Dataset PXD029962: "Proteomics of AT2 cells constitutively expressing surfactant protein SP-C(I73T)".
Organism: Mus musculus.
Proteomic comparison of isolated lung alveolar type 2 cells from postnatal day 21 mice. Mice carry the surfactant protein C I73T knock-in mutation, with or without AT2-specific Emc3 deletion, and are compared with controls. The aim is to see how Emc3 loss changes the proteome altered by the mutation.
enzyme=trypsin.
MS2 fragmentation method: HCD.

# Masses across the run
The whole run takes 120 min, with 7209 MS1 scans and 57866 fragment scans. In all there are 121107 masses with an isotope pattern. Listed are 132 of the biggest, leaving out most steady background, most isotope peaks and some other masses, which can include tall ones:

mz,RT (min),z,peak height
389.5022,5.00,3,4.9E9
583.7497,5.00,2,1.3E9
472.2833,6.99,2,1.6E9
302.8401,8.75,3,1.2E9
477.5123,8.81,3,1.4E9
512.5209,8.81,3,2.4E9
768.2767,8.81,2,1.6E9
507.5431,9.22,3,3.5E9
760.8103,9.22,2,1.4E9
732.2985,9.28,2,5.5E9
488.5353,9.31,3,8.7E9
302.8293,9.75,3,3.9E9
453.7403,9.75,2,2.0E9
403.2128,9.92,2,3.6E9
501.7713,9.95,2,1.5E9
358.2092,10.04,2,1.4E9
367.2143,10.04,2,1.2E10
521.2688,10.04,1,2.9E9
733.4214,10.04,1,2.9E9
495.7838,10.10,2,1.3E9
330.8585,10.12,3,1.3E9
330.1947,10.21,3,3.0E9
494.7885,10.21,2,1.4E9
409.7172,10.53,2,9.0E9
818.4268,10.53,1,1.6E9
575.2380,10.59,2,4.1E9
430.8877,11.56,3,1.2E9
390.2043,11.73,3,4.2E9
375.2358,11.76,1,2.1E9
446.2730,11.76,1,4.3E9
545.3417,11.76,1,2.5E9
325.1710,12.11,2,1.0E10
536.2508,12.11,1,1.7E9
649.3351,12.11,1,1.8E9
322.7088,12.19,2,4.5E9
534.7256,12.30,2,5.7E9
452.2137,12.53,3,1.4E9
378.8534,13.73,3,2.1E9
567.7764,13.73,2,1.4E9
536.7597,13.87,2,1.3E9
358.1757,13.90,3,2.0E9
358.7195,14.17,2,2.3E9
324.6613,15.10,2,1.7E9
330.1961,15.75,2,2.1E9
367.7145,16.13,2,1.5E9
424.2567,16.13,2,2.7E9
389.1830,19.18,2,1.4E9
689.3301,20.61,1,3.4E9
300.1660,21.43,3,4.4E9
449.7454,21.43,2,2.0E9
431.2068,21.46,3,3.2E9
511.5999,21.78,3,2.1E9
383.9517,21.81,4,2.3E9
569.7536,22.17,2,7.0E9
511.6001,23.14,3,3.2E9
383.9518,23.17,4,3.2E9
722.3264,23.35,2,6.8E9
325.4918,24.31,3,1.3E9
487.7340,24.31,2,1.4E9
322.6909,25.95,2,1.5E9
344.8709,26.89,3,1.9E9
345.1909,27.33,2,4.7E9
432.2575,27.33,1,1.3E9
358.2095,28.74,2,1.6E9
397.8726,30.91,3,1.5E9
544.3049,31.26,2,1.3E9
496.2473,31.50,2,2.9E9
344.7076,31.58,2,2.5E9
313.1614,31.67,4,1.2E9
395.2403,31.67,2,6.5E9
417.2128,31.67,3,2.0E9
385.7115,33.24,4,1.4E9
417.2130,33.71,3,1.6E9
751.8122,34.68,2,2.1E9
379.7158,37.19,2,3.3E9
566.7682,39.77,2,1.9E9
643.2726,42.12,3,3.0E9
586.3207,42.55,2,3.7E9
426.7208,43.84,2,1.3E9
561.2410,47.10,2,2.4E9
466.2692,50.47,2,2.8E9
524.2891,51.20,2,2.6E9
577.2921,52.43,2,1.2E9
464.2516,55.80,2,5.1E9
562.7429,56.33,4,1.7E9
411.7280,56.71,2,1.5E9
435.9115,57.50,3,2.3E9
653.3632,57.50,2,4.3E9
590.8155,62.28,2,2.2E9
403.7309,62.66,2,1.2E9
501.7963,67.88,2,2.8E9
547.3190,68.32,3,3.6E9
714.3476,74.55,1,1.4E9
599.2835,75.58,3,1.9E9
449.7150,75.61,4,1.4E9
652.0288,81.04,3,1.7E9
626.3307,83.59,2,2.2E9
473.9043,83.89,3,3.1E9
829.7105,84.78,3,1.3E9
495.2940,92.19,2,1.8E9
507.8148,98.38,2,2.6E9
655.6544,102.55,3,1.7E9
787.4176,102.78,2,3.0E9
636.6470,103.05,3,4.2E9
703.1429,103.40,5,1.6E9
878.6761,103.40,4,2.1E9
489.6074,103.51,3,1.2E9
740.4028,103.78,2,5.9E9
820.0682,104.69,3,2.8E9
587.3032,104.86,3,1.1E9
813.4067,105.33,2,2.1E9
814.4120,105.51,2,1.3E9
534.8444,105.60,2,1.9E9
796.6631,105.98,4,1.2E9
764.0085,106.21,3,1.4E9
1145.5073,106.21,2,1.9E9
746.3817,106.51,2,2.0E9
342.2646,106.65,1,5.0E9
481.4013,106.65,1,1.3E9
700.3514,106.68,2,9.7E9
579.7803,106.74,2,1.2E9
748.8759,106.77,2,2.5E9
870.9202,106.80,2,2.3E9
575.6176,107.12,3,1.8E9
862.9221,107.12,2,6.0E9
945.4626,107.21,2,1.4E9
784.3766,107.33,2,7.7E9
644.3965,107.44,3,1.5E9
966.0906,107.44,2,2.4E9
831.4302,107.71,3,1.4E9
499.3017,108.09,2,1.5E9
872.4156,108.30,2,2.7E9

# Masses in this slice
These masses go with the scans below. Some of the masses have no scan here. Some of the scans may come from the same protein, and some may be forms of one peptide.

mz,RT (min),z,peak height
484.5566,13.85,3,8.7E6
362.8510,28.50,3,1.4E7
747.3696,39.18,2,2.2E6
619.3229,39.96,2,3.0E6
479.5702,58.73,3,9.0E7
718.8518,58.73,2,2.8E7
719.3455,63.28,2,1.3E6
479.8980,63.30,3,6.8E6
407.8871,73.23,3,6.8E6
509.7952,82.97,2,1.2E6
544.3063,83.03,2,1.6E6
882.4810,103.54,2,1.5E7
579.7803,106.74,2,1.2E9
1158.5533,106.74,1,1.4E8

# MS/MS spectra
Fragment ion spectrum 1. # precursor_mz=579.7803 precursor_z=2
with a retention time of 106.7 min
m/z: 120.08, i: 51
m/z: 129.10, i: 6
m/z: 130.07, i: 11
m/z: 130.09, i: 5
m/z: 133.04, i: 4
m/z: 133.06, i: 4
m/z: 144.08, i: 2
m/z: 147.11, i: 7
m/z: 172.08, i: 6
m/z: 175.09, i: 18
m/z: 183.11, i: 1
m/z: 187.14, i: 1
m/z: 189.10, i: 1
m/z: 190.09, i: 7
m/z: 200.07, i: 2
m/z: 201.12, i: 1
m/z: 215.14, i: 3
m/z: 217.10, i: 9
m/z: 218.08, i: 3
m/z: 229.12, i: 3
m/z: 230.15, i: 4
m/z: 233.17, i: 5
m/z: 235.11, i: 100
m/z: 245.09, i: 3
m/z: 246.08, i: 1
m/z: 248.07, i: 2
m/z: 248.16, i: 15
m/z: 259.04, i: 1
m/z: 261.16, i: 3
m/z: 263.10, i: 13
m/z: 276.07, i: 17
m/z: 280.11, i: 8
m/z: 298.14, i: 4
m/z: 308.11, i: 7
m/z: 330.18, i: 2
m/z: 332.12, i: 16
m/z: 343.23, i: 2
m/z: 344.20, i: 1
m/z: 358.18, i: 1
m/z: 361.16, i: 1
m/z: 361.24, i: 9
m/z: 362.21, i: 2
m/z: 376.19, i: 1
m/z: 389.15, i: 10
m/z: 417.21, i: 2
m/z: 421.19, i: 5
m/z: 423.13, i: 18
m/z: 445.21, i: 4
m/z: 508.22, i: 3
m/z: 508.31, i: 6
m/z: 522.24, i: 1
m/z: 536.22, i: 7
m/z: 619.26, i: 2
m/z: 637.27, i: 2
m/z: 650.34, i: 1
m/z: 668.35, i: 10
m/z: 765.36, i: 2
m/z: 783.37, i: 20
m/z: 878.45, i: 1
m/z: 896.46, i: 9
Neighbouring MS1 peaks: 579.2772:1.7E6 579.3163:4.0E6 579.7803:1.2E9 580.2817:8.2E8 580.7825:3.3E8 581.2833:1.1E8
Leading candidate: DFIDC(+57.02)FLTK
Confidence in the match: very high, 99%
From: Cytochrome P450 2F2 (Cyp2f2, P33267)
Peaks accounted for:
- 120.08: F immonium
- 129.10: y1-H2O
- 130.09: y1-NH3
- 133.04: C(cam) immonium
- 147.11: y1
- 187.14: int(LT-CO)
- 201.12: int(ID-CO)
- 215.14: int(LT)
- 229.12: int(ID)
- 230.15: y2-H2O
- 233.17: int(FI-CO)
- 235.11: a2
- 245.09: b2-H2O
- 248.07: int(DC(+57.02)-CO)
- 248.16: y2
- 261.16: int(FI)
- 263.10: b2
- 276.07: int(DC(+57.02))
- 280.11: int(C(+57.02)F-CO)
- 308.11: int(C(+57.02)F)
- 343.23: y3-H2O
- 344.20: int(FLT-H2O)
- 358.18: b3-H2O
- 361.24: y3
- 362.21: int(FLT)
- 376.19: b3
- 389.15: int(IDC(+57.02))
- 421.19: int(C(+57.02)FL)
- 423.13: int(DC(+57.02)F)
- 508.31: y4
- 522.24: int(C(+57.02)FLT)
- 536.22: int(FIDC(+57.02))
- 650.34: y5-H2O
- 668.35: y5
- 765.36: y6-H2O
- 783.37: y6
- 878.45: y7-H2O
- 896.46: y7

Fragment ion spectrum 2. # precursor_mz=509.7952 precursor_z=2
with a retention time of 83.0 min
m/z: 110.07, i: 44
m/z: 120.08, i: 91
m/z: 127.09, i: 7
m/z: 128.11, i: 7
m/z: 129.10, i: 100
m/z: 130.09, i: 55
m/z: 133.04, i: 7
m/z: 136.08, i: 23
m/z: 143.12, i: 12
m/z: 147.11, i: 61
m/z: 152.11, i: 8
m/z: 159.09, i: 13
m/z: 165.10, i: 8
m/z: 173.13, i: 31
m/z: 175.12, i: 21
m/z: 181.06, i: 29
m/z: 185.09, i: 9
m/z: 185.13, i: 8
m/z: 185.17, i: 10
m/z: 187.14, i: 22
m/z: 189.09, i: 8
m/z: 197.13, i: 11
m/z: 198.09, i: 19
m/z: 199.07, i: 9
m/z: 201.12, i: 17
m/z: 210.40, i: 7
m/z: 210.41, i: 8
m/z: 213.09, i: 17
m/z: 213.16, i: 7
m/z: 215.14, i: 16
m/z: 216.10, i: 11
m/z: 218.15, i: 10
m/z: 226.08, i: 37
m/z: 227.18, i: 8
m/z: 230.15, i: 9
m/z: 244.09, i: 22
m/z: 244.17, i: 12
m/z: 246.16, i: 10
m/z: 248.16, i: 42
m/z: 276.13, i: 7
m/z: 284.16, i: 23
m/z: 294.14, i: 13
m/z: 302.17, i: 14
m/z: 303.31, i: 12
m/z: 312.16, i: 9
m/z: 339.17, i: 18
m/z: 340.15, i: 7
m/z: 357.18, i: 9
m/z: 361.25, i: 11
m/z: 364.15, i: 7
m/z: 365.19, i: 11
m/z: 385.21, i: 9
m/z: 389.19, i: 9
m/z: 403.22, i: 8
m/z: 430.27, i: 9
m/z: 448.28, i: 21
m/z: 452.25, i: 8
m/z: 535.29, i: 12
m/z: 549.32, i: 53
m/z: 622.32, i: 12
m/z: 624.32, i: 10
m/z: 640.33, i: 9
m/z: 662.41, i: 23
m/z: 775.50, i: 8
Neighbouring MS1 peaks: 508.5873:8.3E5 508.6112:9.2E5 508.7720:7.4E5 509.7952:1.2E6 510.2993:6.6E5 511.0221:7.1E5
Leading candidate: QDLLTSLTK
Confidence in the match: very high, 99%
From: Cytochrome P450 2F2 (Cyp2f2, P33267)
Peaks accounted for:
- 129.10: y1-H2O
- 130.09: y1-NH3
- 147.11: y1
- 216.10: a2
- 226.08: b2-H2O
- 230.15: y2-H2O
- 244.09: b2
- 248.16: y2
- 284.16: int(LTS-H2O)
- 302.17: int(LTS)
- 339.17: b3-H2O
- 340.15: b3-NH3
- 357.18: b3
- 361.25: y3
- 403.22: int(TSLT)
- 430.27: y4-H2O
- 448.28: y4
- 452.25: b4-H2O
- 549.32: y5
- 640.33: b6-H2O
- 662.41: y6
- 775.50: y7

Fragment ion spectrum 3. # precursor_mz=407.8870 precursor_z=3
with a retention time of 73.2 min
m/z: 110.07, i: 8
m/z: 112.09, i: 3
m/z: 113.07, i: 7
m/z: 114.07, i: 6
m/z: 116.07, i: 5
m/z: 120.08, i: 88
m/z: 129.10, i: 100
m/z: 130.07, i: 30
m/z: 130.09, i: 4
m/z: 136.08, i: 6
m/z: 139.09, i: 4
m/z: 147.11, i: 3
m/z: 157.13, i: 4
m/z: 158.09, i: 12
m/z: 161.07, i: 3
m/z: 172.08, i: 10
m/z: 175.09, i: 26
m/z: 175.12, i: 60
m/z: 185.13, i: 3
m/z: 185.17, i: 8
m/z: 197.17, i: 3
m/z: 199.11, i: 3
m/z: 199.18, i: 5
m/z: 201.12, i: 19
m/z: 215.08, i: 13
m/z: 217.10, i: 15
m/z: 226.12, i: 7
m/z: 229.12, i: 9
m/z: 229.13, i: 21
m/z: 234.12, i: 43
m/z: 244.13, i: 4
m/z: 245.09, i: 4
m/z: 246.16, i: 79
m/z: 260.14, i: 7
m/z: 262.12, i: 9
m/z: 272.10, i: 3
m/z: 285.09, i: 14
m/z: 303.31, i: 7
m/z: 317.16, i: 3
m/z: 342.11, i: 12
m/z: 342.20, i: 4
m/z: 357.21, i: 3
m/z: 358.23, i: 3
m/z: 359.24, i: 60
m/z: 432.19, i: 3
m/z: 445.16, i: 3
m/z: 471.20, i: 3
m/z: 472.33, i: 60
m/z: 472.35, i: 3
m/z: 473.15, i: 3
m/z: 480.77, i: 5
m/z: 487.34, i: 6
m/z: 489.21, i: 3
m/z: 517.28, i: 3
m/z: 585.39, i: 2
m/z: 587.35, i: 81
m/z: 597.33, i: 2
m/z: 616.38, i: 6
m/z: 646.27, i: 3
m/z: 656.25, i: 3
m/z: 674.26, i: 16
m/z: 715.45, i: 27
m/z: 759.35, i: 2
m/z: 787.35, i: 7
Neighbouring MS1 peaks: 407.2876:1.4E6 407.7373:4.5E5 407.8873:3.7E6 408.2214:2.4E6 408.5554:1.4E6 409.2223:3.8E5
Leading candidate: NFGGMKDLIAR
Confidence in the match: very high, 99%
From: Cytochrome P450 2F2 (Cyp2f2, P33267)
Peaks accounted for:
- 112.09: R-NH3 immonium
- 120.08: F immonium
- 157.13: int(IA-CO)
- 158.09: y1-NH3
- 175.12: y1
- 185.13: int(IA)
- 201.12: int(DL-CO)
- 229.12: int(DL)
- 229.13: y2-NH3
- 234.12: a2
- 244.13: int(KD)
- 245.09: b2-NH3
- 246.16: y2
- 260.14: int(MK)
- 262.12: b2
- 342.20: int(DLI)
- 357.21: int(KDL)
- 358.23: y6++
- 359.24: y3
- 432.19: int(GMKD)
- 472.33: y4
- 480.77: y9++
- 587.35: y5
- 715.45: y6

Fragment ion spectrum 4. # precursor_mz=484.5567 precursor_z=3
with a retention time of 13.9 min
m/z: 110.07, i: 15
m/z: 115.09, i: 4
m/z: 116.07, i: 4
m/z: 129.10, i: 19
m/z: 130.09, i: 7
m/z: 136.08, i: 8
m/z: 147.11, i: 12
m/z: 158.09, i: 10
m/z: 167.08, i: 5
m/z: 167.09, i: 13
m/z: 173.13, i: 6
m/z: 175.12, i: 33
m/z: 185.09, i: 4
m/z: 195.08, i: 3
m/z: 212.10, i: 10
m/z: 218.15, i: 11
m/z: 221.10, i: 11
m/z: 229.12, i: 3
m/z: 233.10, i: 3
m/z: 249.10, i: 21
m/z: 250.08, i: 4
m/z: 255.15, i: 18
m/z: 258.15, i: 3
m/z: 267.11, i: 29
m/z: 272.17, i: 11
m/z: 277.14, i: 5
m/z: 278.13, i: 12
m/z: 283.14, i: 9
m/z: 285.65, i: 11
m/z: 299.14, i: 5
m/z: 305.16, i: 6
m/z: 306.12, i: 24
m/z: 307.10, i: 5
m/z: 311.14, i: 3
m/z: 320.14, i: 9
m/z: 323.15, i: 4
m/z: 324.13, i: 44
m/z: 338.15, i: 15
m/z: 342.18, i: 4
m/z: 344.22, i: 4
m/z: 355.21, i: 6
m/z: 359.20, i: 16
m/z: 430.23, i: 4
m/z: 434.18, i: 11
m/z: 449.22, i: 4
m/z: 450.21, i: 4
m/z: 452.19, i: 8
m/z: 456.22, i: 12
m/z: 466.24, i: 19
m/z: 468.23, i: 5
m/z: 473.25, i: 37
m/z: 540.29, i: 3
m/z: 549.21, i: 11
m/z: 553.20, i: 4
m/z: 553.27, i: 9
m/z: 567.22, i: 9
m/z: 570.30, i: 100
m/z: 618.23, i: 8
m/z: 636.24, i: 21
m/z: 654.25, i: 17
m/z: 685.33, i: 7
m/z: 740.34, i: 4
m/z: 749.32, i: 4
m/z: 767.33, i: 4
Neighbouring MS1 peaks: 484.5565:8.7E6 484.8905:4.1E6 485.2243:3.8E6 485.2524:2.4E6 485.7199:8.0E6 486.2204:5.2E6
Leading candidate: (+57.02)-EHQDSLDPNSPR
Confidence in the match: moderate, 65%
Next best: EH(+57.02)QDSLDPNSPR [very low, 10%]
These differ only in where the modification sits.
From: Cytochrome P450 2F2 (Cyp2f2, P33267), if the peptide is right
Fragments explained for the first candidate:
- 110.07: H immonium
- 158.09: y1-NH3
- 167.08: int(SP-H2O)
- 175.12: y1
- 185.09: int(SP)
- 212.10: int(PN)
- 229.12: int(LD)
- 255.15: y2-NH3
- 272.17: y2
- 277.14: y5-NH3++
- 285.65: y5++
- 299.14: int(PNS)
- 306.12: b2-H2O
- 324.13: b2
- 342.18: y3-NH3
- 359.20: y3
- 434.18: b3-H2O
- 452.19: b3
- 456.22: y4-NH3
- 473.25: y4
- 549.21: b4-H2O
- 553.27: y5-NH3
- 567.22: b4
- 570.30: y5
- 636.24: b5-H2O
- 654.25: b5
- 685.33: y6
- 749.32: b6-H2O
- 767.33: b6

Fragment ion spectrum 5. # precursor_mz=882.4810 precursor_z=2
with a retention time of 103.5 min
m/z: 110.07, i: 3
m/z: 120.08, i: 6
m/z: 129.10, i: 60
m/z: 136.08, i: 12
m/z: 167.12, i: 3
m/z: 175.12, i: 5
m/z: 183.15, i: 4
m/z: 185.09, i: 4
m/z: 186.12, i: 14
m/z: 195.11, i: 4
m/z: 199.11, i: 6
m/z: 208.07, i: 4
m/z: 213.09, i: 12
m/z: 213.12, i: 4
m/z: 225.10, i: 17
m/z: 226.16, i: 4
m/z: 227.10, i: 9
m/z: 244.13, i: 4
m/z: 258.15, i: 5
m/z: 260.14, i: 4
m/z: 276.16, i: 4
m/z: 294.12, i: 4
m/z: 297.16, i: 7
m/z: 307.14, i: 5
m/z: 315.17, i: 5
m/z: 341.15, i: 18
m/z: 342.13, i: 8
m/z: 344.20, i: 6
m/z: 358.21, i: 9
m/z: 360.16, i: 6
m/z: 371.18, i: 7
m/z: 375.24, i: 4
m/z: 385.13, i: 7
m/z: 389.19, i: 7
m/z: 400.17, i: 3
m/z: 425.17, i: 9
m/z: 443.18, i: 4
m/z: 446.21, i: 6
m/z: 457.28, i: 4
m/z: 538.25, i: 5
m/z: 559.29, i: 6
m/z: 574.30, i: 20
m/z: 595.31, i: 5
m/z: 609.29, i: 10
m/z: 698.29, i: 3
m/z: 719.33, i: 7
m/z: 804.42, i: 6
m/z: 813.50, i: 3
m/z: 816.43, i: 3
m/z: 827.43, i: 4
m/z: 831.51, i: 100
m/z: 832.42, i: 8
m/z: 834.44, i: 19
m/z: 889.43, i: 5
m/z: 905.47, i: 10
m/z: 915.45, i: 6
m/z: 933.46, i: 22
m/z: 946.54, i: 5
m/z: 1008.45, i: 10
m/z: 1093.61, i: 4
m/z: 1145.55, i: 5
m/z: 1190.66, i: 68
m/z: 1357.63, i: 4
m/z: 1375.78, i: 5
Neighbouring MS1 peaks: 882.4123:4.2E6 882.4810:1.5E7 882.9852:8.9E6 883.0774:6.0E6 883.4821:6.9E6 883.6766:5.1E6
Leading candidate: KMEGKPFDPVFILSR
Confidence in the match: very high, 99%
From: Cytochrome P450 2F2 (Cyp2f2, P33267)
Peaks accounted for:
- 120.08: F immonium
- 175.12: y1
- 185.09: int(DP-CO)
- 186.12: int(GK)
- 213.09: int(DP)
- 226.16: int(KP)
- 260.14: b2
- 297.16: int(EGK-H2O)
- 315.17: int(EGK)
- 344.20: int(PVF)
- 358.21: y3-NH3
- 360.16: int(PFD)
- 371.18: b3-H2O
- 375.24: y3
- 389.19: b3
- 446.21: b4
- 457.28: int(PVFI)
- 574.30: b5
- 813.50: y7-H2O
- 831.51: y7
- 933.46: b8
- 946.54: y8
- 1093.61: y9
- 1190.66: y10
- 1375.78: y12

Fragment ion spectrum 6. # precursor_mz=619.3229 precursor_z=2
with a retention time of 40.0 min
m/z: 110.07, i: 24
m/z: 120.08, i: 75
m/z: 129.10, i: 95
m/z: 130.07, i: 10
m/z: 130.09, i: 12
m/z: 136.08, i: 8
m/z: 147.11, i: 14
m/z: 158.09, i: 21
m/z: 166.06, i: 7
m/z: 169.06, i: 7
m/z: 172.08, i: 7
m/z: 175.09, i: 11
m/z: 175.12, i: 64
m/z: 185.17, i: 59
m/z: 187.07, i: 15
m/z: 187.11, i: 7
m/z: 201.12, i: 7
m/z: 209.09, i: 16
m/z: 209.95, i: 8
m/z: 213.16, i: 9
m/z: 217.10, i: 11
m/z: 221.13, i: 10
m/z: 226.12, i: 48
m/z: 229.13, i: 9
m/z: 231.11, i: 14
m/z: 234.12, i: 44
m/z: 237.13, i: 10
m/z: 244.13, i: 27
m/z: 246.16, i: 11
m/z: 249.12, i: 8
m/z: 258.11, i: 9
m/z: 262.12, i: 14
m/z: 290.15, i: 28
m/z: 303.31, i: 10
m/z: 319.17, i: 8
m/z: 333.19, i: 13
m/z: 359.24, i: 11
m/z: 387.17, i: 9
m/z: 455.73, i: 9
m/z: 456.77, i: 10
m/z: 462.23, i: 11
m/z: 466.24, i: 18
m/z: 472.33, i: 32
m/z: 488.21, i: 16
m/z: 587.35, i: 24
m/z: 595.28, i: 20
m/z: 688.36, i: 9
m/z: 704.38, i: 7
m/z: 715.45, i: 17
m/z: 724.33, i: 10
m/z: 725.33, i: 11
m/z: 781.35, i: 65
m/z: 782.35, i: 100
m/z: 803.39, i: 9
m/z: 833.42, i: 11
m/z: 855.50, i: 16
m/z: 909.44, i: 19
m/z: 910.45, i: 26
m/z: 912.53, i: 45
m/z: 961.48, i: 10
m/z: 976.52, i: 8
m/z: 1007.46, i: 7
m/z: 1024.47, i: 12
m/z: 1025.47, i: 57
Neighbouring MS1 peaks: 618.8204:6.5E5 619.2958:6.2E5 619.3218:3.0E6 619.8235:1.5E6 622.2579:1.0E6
Relative to scan 3, the neutral mass is about 15.99 Da heavier. Recurring here: scan 3's b2, y1, y2, y3, y4, y5 and y6.
Leading candidate: NFGGM(+15.99)KDLIAR
Confidence in the match: very high, 99%
From: Cytochrome P450 2F2 (Cyp2f2, P33267)
Peaks accounted for:
- 120.08: F immonium
- 158.09: y1-NH3
- 175.12: y1
- 229.13: y2-NH3
- 234.12: a2
- 246.16: y2
- 262.12: b2
- 359.24: y3
- 472.33: y4
- 587.35: y5
- 715.45: y6
- 855.50: y8-CH4SO
- 912.53: y9-CH4SO
- 976.52: y9

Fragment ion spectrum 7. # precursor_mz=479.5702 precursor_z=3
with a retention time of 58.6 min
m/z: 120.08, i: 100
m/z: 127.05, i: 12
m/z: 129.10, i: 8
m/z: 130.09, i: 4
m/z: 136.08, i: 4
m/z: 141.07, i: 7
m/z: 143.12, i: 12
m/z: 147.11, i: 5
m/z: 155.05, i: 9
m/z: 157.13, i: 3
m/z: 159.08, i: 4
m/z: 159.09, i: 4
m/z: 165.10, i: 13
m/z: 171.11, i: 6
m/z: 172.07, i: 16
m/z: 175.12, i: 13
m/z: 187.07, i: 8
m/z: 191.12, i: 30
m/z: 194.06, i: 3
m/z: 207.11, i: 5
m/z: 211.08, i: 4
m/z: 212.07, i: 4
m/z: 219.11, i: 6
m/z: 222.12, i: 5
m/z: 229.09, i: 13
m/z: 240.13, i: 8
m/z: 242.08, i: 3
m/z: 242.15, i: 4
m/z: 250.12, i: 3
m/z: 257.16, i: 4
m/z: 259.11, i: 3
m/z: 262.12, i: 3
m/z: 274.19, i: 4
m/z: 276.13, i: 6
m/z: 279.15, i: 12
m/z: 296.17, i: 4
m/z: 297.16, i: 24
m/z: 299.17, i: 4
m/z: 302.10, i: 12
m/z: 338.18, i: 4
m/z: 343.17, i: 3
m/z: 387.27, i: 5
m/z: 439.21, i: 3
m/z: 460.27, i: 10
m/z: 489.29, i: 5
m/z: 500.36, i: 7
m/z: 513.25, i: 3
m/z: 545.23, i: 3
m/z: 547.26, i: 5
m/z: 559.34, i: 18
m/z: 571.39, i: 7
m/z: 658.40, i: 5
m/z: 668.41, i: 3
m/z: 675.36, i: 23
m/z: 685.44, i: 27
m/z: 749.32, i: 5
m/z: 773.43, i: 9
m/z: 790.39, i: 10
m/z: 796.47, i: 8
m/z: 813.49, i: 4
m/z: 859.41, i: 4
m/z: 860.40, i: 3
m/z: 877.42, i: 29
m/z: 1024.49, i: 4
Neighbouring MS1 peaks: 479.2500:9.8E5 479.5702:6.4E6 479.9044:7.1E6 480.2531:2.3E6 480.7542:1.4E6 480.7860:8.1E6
Leading candidate: GNGIAFSDGERWK
Confidence in the match: very high, 99%
From: Cytochrome P450 2F2 (Cyp2f2, P33267)
Peaks accounted for:
- 120.08: F immonium
- 129.10: y1-H2O
- 130.09: y1-NH3
- 143.12: int(GI-CO)
- 147.11: y1
- 155.05: b2-NH3
- 159.08: int(GE-CO)
- 159.09: W immonium
- 171.11: int(GI)
- 172.07: b2
- 187.07: int(GE)
- 191.12: int(AF-CO)
- 211.08: b3-H2O
- 212.07: b3-NH3
- 219.11: int(AF)
- 229.09: b3
- 242.15: int(GIA)
- 302.10: int(DGE)
- 338.18: y5++
- 343.17: int(GER)
- 439.21: y7++
- 489.29: y3
- 675.36: y5
- 790.39: y6
- 859.41: y7-H2O
- 877.42: y7
- 1024.49: y8

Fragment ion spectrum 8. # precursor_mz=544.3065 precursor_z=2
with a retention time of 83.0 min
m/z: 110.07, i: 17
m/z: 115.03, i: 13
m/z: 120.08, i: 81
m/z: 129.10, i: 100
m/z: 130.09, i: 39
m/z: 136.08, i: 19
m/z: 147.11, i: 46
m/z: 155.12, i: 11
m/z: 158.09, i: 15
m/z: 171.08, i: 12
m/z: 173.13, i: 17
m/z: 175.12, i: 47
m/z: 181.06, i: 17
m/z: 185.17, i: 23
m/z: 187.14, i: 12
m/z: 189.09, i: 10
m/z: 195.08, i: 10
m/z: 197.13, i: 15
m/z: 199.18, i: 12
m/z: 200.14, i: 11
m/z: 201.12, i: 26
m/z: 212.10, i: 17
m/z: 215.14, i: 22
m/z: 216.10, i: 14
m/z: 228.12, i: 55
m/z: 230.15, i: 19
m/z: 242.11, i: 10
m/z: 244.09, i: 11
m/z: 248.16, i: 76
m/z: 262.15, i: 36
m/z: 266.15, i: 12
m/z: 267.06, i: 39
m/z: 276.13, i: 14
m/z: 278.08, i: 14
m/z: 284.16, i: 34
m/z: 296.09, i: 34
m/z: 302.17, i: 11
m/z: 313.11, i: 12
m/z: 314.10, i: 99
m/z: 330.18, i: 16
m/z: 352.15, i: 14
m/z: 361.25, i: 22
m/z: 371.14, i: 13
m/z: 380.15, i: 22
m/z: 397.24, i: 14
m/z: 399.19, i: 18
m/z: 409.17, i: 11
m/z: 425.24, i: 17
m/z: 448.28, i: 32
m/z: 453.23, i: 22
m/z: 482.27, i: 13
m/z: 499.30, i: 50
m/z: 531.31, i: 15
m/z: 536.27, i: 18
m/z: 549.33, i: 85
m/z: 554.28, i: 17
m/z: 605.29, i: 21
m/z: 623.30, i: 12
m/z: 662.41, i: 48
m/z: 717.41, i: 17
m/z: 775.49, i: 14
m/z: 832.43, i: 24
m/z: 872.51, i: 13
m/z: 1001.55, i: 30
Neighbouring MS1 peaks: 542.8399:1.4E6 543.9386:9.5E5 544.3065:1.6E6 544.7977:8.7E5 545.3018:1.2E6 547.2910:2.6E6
Against scan 2, the neutral mass is about 69.02 Da heavier. Recurring here: scan 2's y1, y2, y3, y4, y5, y6 and y7. Moved by the same mass: that scan's b2 to 313.11 (b3 here).
Leading candidate: SQD(-18.01)LLTSLTK
Confidence in the match: low, 60%
Next best: S(-18.01)QDLLTSLTK [very low, 30%]
These differ only in where the modification sits.
From: Cytochrome P450 2F2 (Cyp2f2, P33267)
Fragments explained for the first candidate:
- 129.10: y1-H2O
- 130.09: y1-NH3
- 147.11: y1
- 216.10: b2
- 230.15: y2-H2O
- 248.16: y2
- 284.16: int(LTS-H2O)
- 296.09: b3-NH3
- 302.17: int(LTS)
- 313.11: b3
- 361.25: y3
- 409.17: b4-NH3
- 425.24: int(D(-18.01)LLT)
- 448.28: y4
- 531.31: y5-H2O
- 549.33: y5
- 623.30: b6-NH3
- 662.41: y6
- 775.49: y7
- 872.51: y8

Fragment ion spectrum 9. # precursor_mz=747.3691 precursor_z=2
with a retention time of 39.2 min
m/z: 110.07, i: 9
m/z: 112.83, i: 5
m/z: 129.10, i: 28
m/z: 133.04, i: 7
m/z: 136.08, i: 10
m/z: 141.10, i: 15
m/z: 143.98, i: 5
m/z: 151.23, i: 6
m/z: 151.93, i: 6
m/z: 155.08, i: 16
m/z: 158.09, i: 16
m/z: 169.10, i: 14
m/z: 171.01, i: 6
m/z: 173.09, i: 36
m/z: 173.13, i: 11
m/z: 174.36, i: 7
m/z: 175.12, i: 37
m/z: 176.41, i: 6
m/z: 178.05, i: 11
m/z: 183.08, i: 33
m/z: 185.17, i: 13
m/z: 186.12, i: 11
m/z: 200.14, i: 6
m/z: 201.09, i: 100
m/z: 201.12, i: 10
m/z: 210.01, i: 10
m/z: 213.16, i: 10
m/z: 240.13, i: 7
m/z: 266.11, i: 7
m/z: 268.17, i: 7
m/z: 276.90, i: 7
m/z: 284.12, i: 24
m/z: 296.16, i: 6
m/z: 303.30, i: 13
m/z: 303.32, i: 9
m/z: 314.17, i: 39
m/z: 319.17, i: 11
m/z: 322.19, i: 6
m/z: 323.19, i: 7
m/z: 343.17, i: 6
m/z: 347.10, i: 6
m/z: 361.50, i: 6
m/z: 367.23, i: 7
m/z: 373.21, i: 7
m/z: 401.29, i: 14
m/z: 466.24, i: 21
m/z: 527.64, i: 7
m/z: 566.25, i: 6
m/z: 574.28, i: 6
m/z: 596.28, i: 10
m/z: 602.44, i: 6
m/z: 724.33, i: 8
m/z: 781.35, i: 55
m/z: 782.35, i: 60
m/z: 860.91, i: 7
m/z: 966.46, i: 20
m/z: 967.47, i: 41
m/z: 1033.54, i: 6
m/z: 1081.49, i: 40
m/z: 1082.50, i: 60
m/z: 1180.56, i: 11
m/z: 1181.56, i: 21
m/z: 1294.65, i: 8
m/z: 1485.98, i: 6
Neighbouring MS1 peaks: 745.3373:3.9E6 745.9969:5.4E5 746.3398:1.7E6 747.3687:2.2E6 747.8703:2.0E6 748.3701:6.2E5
Leading candidate: EALVDK(+57.02)GEEFSGR
Confidence in the match: moderate, 75%
From: Cytochrome P450 2F2 (Cyp2f2, P33267), if the peptide is right
Peaks accounted for:
- 158.09: y1-NH3
- 173.09: a2
- 175.12: y1
- 183.08: b2-H2O
- 185.17: int(LV-CO)
- 201.09: b2
- 213.16: int(LV)
- 296.16: b3-H2O
- 314.17: b3
- 319.17: y3
- 466.24: y4
- 724.33: y6
- 781.35: y7
- 966.46: y8
- 1081.49: y9
- 1180.56: y10

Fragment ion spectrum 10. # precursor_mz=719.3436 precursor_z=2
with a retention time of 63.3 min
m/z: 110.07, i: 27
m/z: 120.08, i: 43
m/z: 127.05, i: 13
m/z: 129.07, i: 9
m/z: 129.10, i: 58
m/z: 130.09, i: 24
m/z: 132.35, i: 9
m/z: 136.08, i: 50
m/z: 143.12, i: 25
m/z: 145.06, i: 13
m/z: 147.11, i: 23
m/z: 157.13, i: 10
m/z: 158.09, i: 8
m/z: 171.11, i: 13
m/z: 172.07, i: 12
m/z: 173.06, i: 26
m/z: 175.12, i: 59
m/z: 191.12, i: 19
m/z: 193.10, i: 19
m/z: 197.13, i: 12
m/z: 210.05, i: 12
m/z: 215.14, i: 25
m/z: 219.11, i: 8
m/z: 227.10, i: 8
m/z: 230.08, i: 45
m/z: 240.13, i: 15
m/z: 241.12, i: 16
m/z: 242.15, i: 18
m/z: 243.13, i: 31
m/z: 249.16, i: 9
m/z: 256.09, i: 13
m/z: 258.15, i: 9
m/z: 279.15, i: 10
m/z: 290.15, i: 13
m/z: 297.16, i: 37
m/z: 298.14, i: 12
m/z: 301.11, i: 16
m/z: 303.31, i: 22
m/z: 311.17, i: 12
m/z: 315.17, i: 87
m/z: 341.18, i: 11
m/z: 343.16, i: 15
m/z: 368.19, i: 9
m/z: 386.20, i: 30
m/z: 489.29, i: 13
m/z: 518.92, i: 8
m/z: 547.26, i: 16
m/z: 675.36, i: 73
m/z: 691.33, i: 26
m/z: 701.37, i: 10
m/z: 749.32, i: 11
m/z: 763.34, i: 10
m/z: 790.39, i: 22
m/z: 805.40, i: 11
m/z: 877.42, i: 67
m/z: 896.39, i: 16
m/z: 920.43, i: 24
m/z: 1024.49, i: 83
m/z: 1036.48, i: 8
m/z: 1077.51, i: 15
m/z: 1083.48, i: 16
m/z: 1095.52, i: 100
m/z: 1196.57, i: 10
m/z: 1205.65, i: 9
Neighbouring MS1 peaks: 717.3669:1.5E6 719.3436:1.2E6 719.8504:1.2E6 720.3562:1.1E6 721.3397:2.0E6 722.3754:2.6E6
Against scan 7, the neutral mass is about 0.98 Da heavier. The peaks in common include scan 7's y1, y3, y5, y6, y7 and y8. Shifted by that mass: scan 7's b2 to 173.06, b3 to 230.08.
Leading candidate: GN(+0.98)GIAFSDGERWK
Confidence in the match: high, 95%
From: Cytochrome P450 2F2 (Cyp2f2, P33267)
Peaks accounted for:
- 120.08: F immonium
- 129.10: y1-H2O
- 130.09: y1-NH3
- 145.06: a2
- 147.11: y1
- 173.06: b2
- 230.08: b3
- 242.15: int(GIA)
- 315.17: a4
- 343.16: b4
- 489.29: y3
- 675.36: y5
- 790.39: y6
- 877.42: y7
- 1024.49: y8
- 1077.51: y9-H2O
- 1095.52: y9

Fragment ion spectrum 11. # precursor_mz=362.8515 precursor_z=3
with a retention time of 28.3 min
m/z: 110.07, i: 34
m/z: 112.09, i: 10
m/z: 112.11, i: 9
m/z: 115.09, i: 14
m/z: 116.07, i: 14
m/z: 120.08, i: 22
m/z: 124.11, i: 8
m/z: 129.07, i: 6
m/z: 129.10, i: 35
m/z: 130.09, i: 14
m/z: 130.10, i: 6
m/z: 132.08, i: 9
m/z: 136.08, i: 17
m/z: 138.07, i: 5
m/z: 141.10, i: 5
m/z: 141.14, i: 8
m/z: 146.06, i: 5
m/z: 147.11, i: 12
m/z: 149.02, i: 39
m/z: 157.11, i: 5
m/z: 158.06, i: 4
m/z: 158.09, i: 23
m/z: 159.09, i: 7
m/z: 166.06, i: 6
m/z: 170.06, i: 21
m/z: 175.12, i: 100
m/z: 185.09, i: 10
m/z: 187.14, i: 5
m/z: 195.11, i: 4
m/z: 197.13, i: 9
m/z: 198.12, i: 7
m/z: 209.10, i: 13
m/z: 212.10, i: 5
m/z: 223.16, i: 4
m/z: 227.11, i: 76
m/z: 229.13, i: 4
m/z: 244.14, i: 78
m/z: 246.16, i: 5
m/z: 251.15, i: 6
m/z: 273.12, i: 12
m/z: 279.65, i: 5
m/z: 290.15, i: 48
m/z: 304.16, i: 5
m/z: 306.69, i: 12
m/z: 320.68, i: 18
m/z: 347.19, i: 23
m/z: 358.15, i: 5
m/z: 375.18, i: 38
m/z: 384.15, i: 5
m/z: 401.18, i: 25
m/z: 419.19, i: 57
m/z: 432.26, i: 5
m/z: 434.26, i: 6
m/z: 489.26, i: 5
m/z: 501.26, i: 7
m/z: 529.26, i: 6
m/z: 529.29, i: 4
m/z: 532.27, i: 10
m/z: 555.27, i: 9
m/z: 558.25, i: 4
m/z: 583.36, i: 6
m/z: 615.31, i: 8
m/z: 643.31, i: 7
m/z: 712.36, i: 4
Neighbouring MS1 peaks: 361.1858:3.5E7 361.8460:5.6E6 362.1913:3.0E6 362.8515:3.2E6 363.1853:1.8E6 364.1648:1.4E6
Leading candidate: SRMPT(-18.01)LEDR
Confidence in the match: high, 90%
From: Cytochrome P450 2F2 (Cyp2f2, P33267)
Peaks accounted for:
- 112.09: R-NH3 immonium
- 157.11: y1-H2O
- 158.09: y1-NH3
- 175.12: y1
- 197.13: int(T(-18.01)L)
- 227.11: b2-NH3
- 244.14: b2
- 273.12: y2-NH3
- 290.15: y2
- 347.19: a3
- 358.15: b3-NH3
- 375.18: b3
- 401.18: y3-H2O
- 419.19: y3
- 532.27: y4
- 555.27: b5
- 615.31: y5
- 712.36: y6

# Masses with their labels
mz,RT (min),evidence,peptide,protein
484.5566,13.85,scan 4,(+57.02)-EHQDSLDPNSPR (uncertain),"Cyp2f2, if the peptide is right"
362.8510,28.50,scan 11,SRMPT(-18.01)LEDR,Cyp2f2
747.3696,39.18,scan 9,EALVDK(+57.02)GEEFSGR (uncertain),"Cyp2f2, if the peptide is right"
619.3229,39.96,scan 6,NFGGM(+15.99)KDLIAR,Cyp2f2
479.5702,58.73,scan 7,GNGIAFSDGERWK,Cyp2f2
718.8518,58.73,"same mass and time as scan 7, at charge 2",GNGIAFSDGERWK,Cyp2f2
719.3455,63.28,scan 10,GN(+0.98)GIAFSDGERWK,Cyp2f2
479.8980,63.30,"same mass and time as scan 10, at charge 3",GN(+0.98)GIAFSDGERWK,Cyp2f2
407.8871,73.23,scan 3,NFGGMKDLIAR,Cyp2f2
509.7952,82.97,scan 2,QDLLTSLTK,Cyp2f2
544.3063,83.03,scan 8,SQD(-18.01)LLTSLTK (site uncertain),Cyp2f2
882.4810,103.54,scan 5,KMEGKPFDPVFILSR,Cyp2f2
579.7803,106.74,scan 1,DFIDC(+57.02)FLTK,Cyp2f2
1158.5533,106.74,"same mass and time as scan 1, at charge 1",DFIDC(+57.02)FLTK,Cyp2f2

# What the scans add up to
- Scans 1, 2, 3, 5, 6, 7, 8, 10 and 11: 7 peptides of Cytochrome P450 2F2 (Cyp2f2, P33267). These scans cover residues 48-57, 110-122, 159-173, 237-247, 263-271 and 335-343 of its 491 residues. Scans 4 and 9 may belong here too.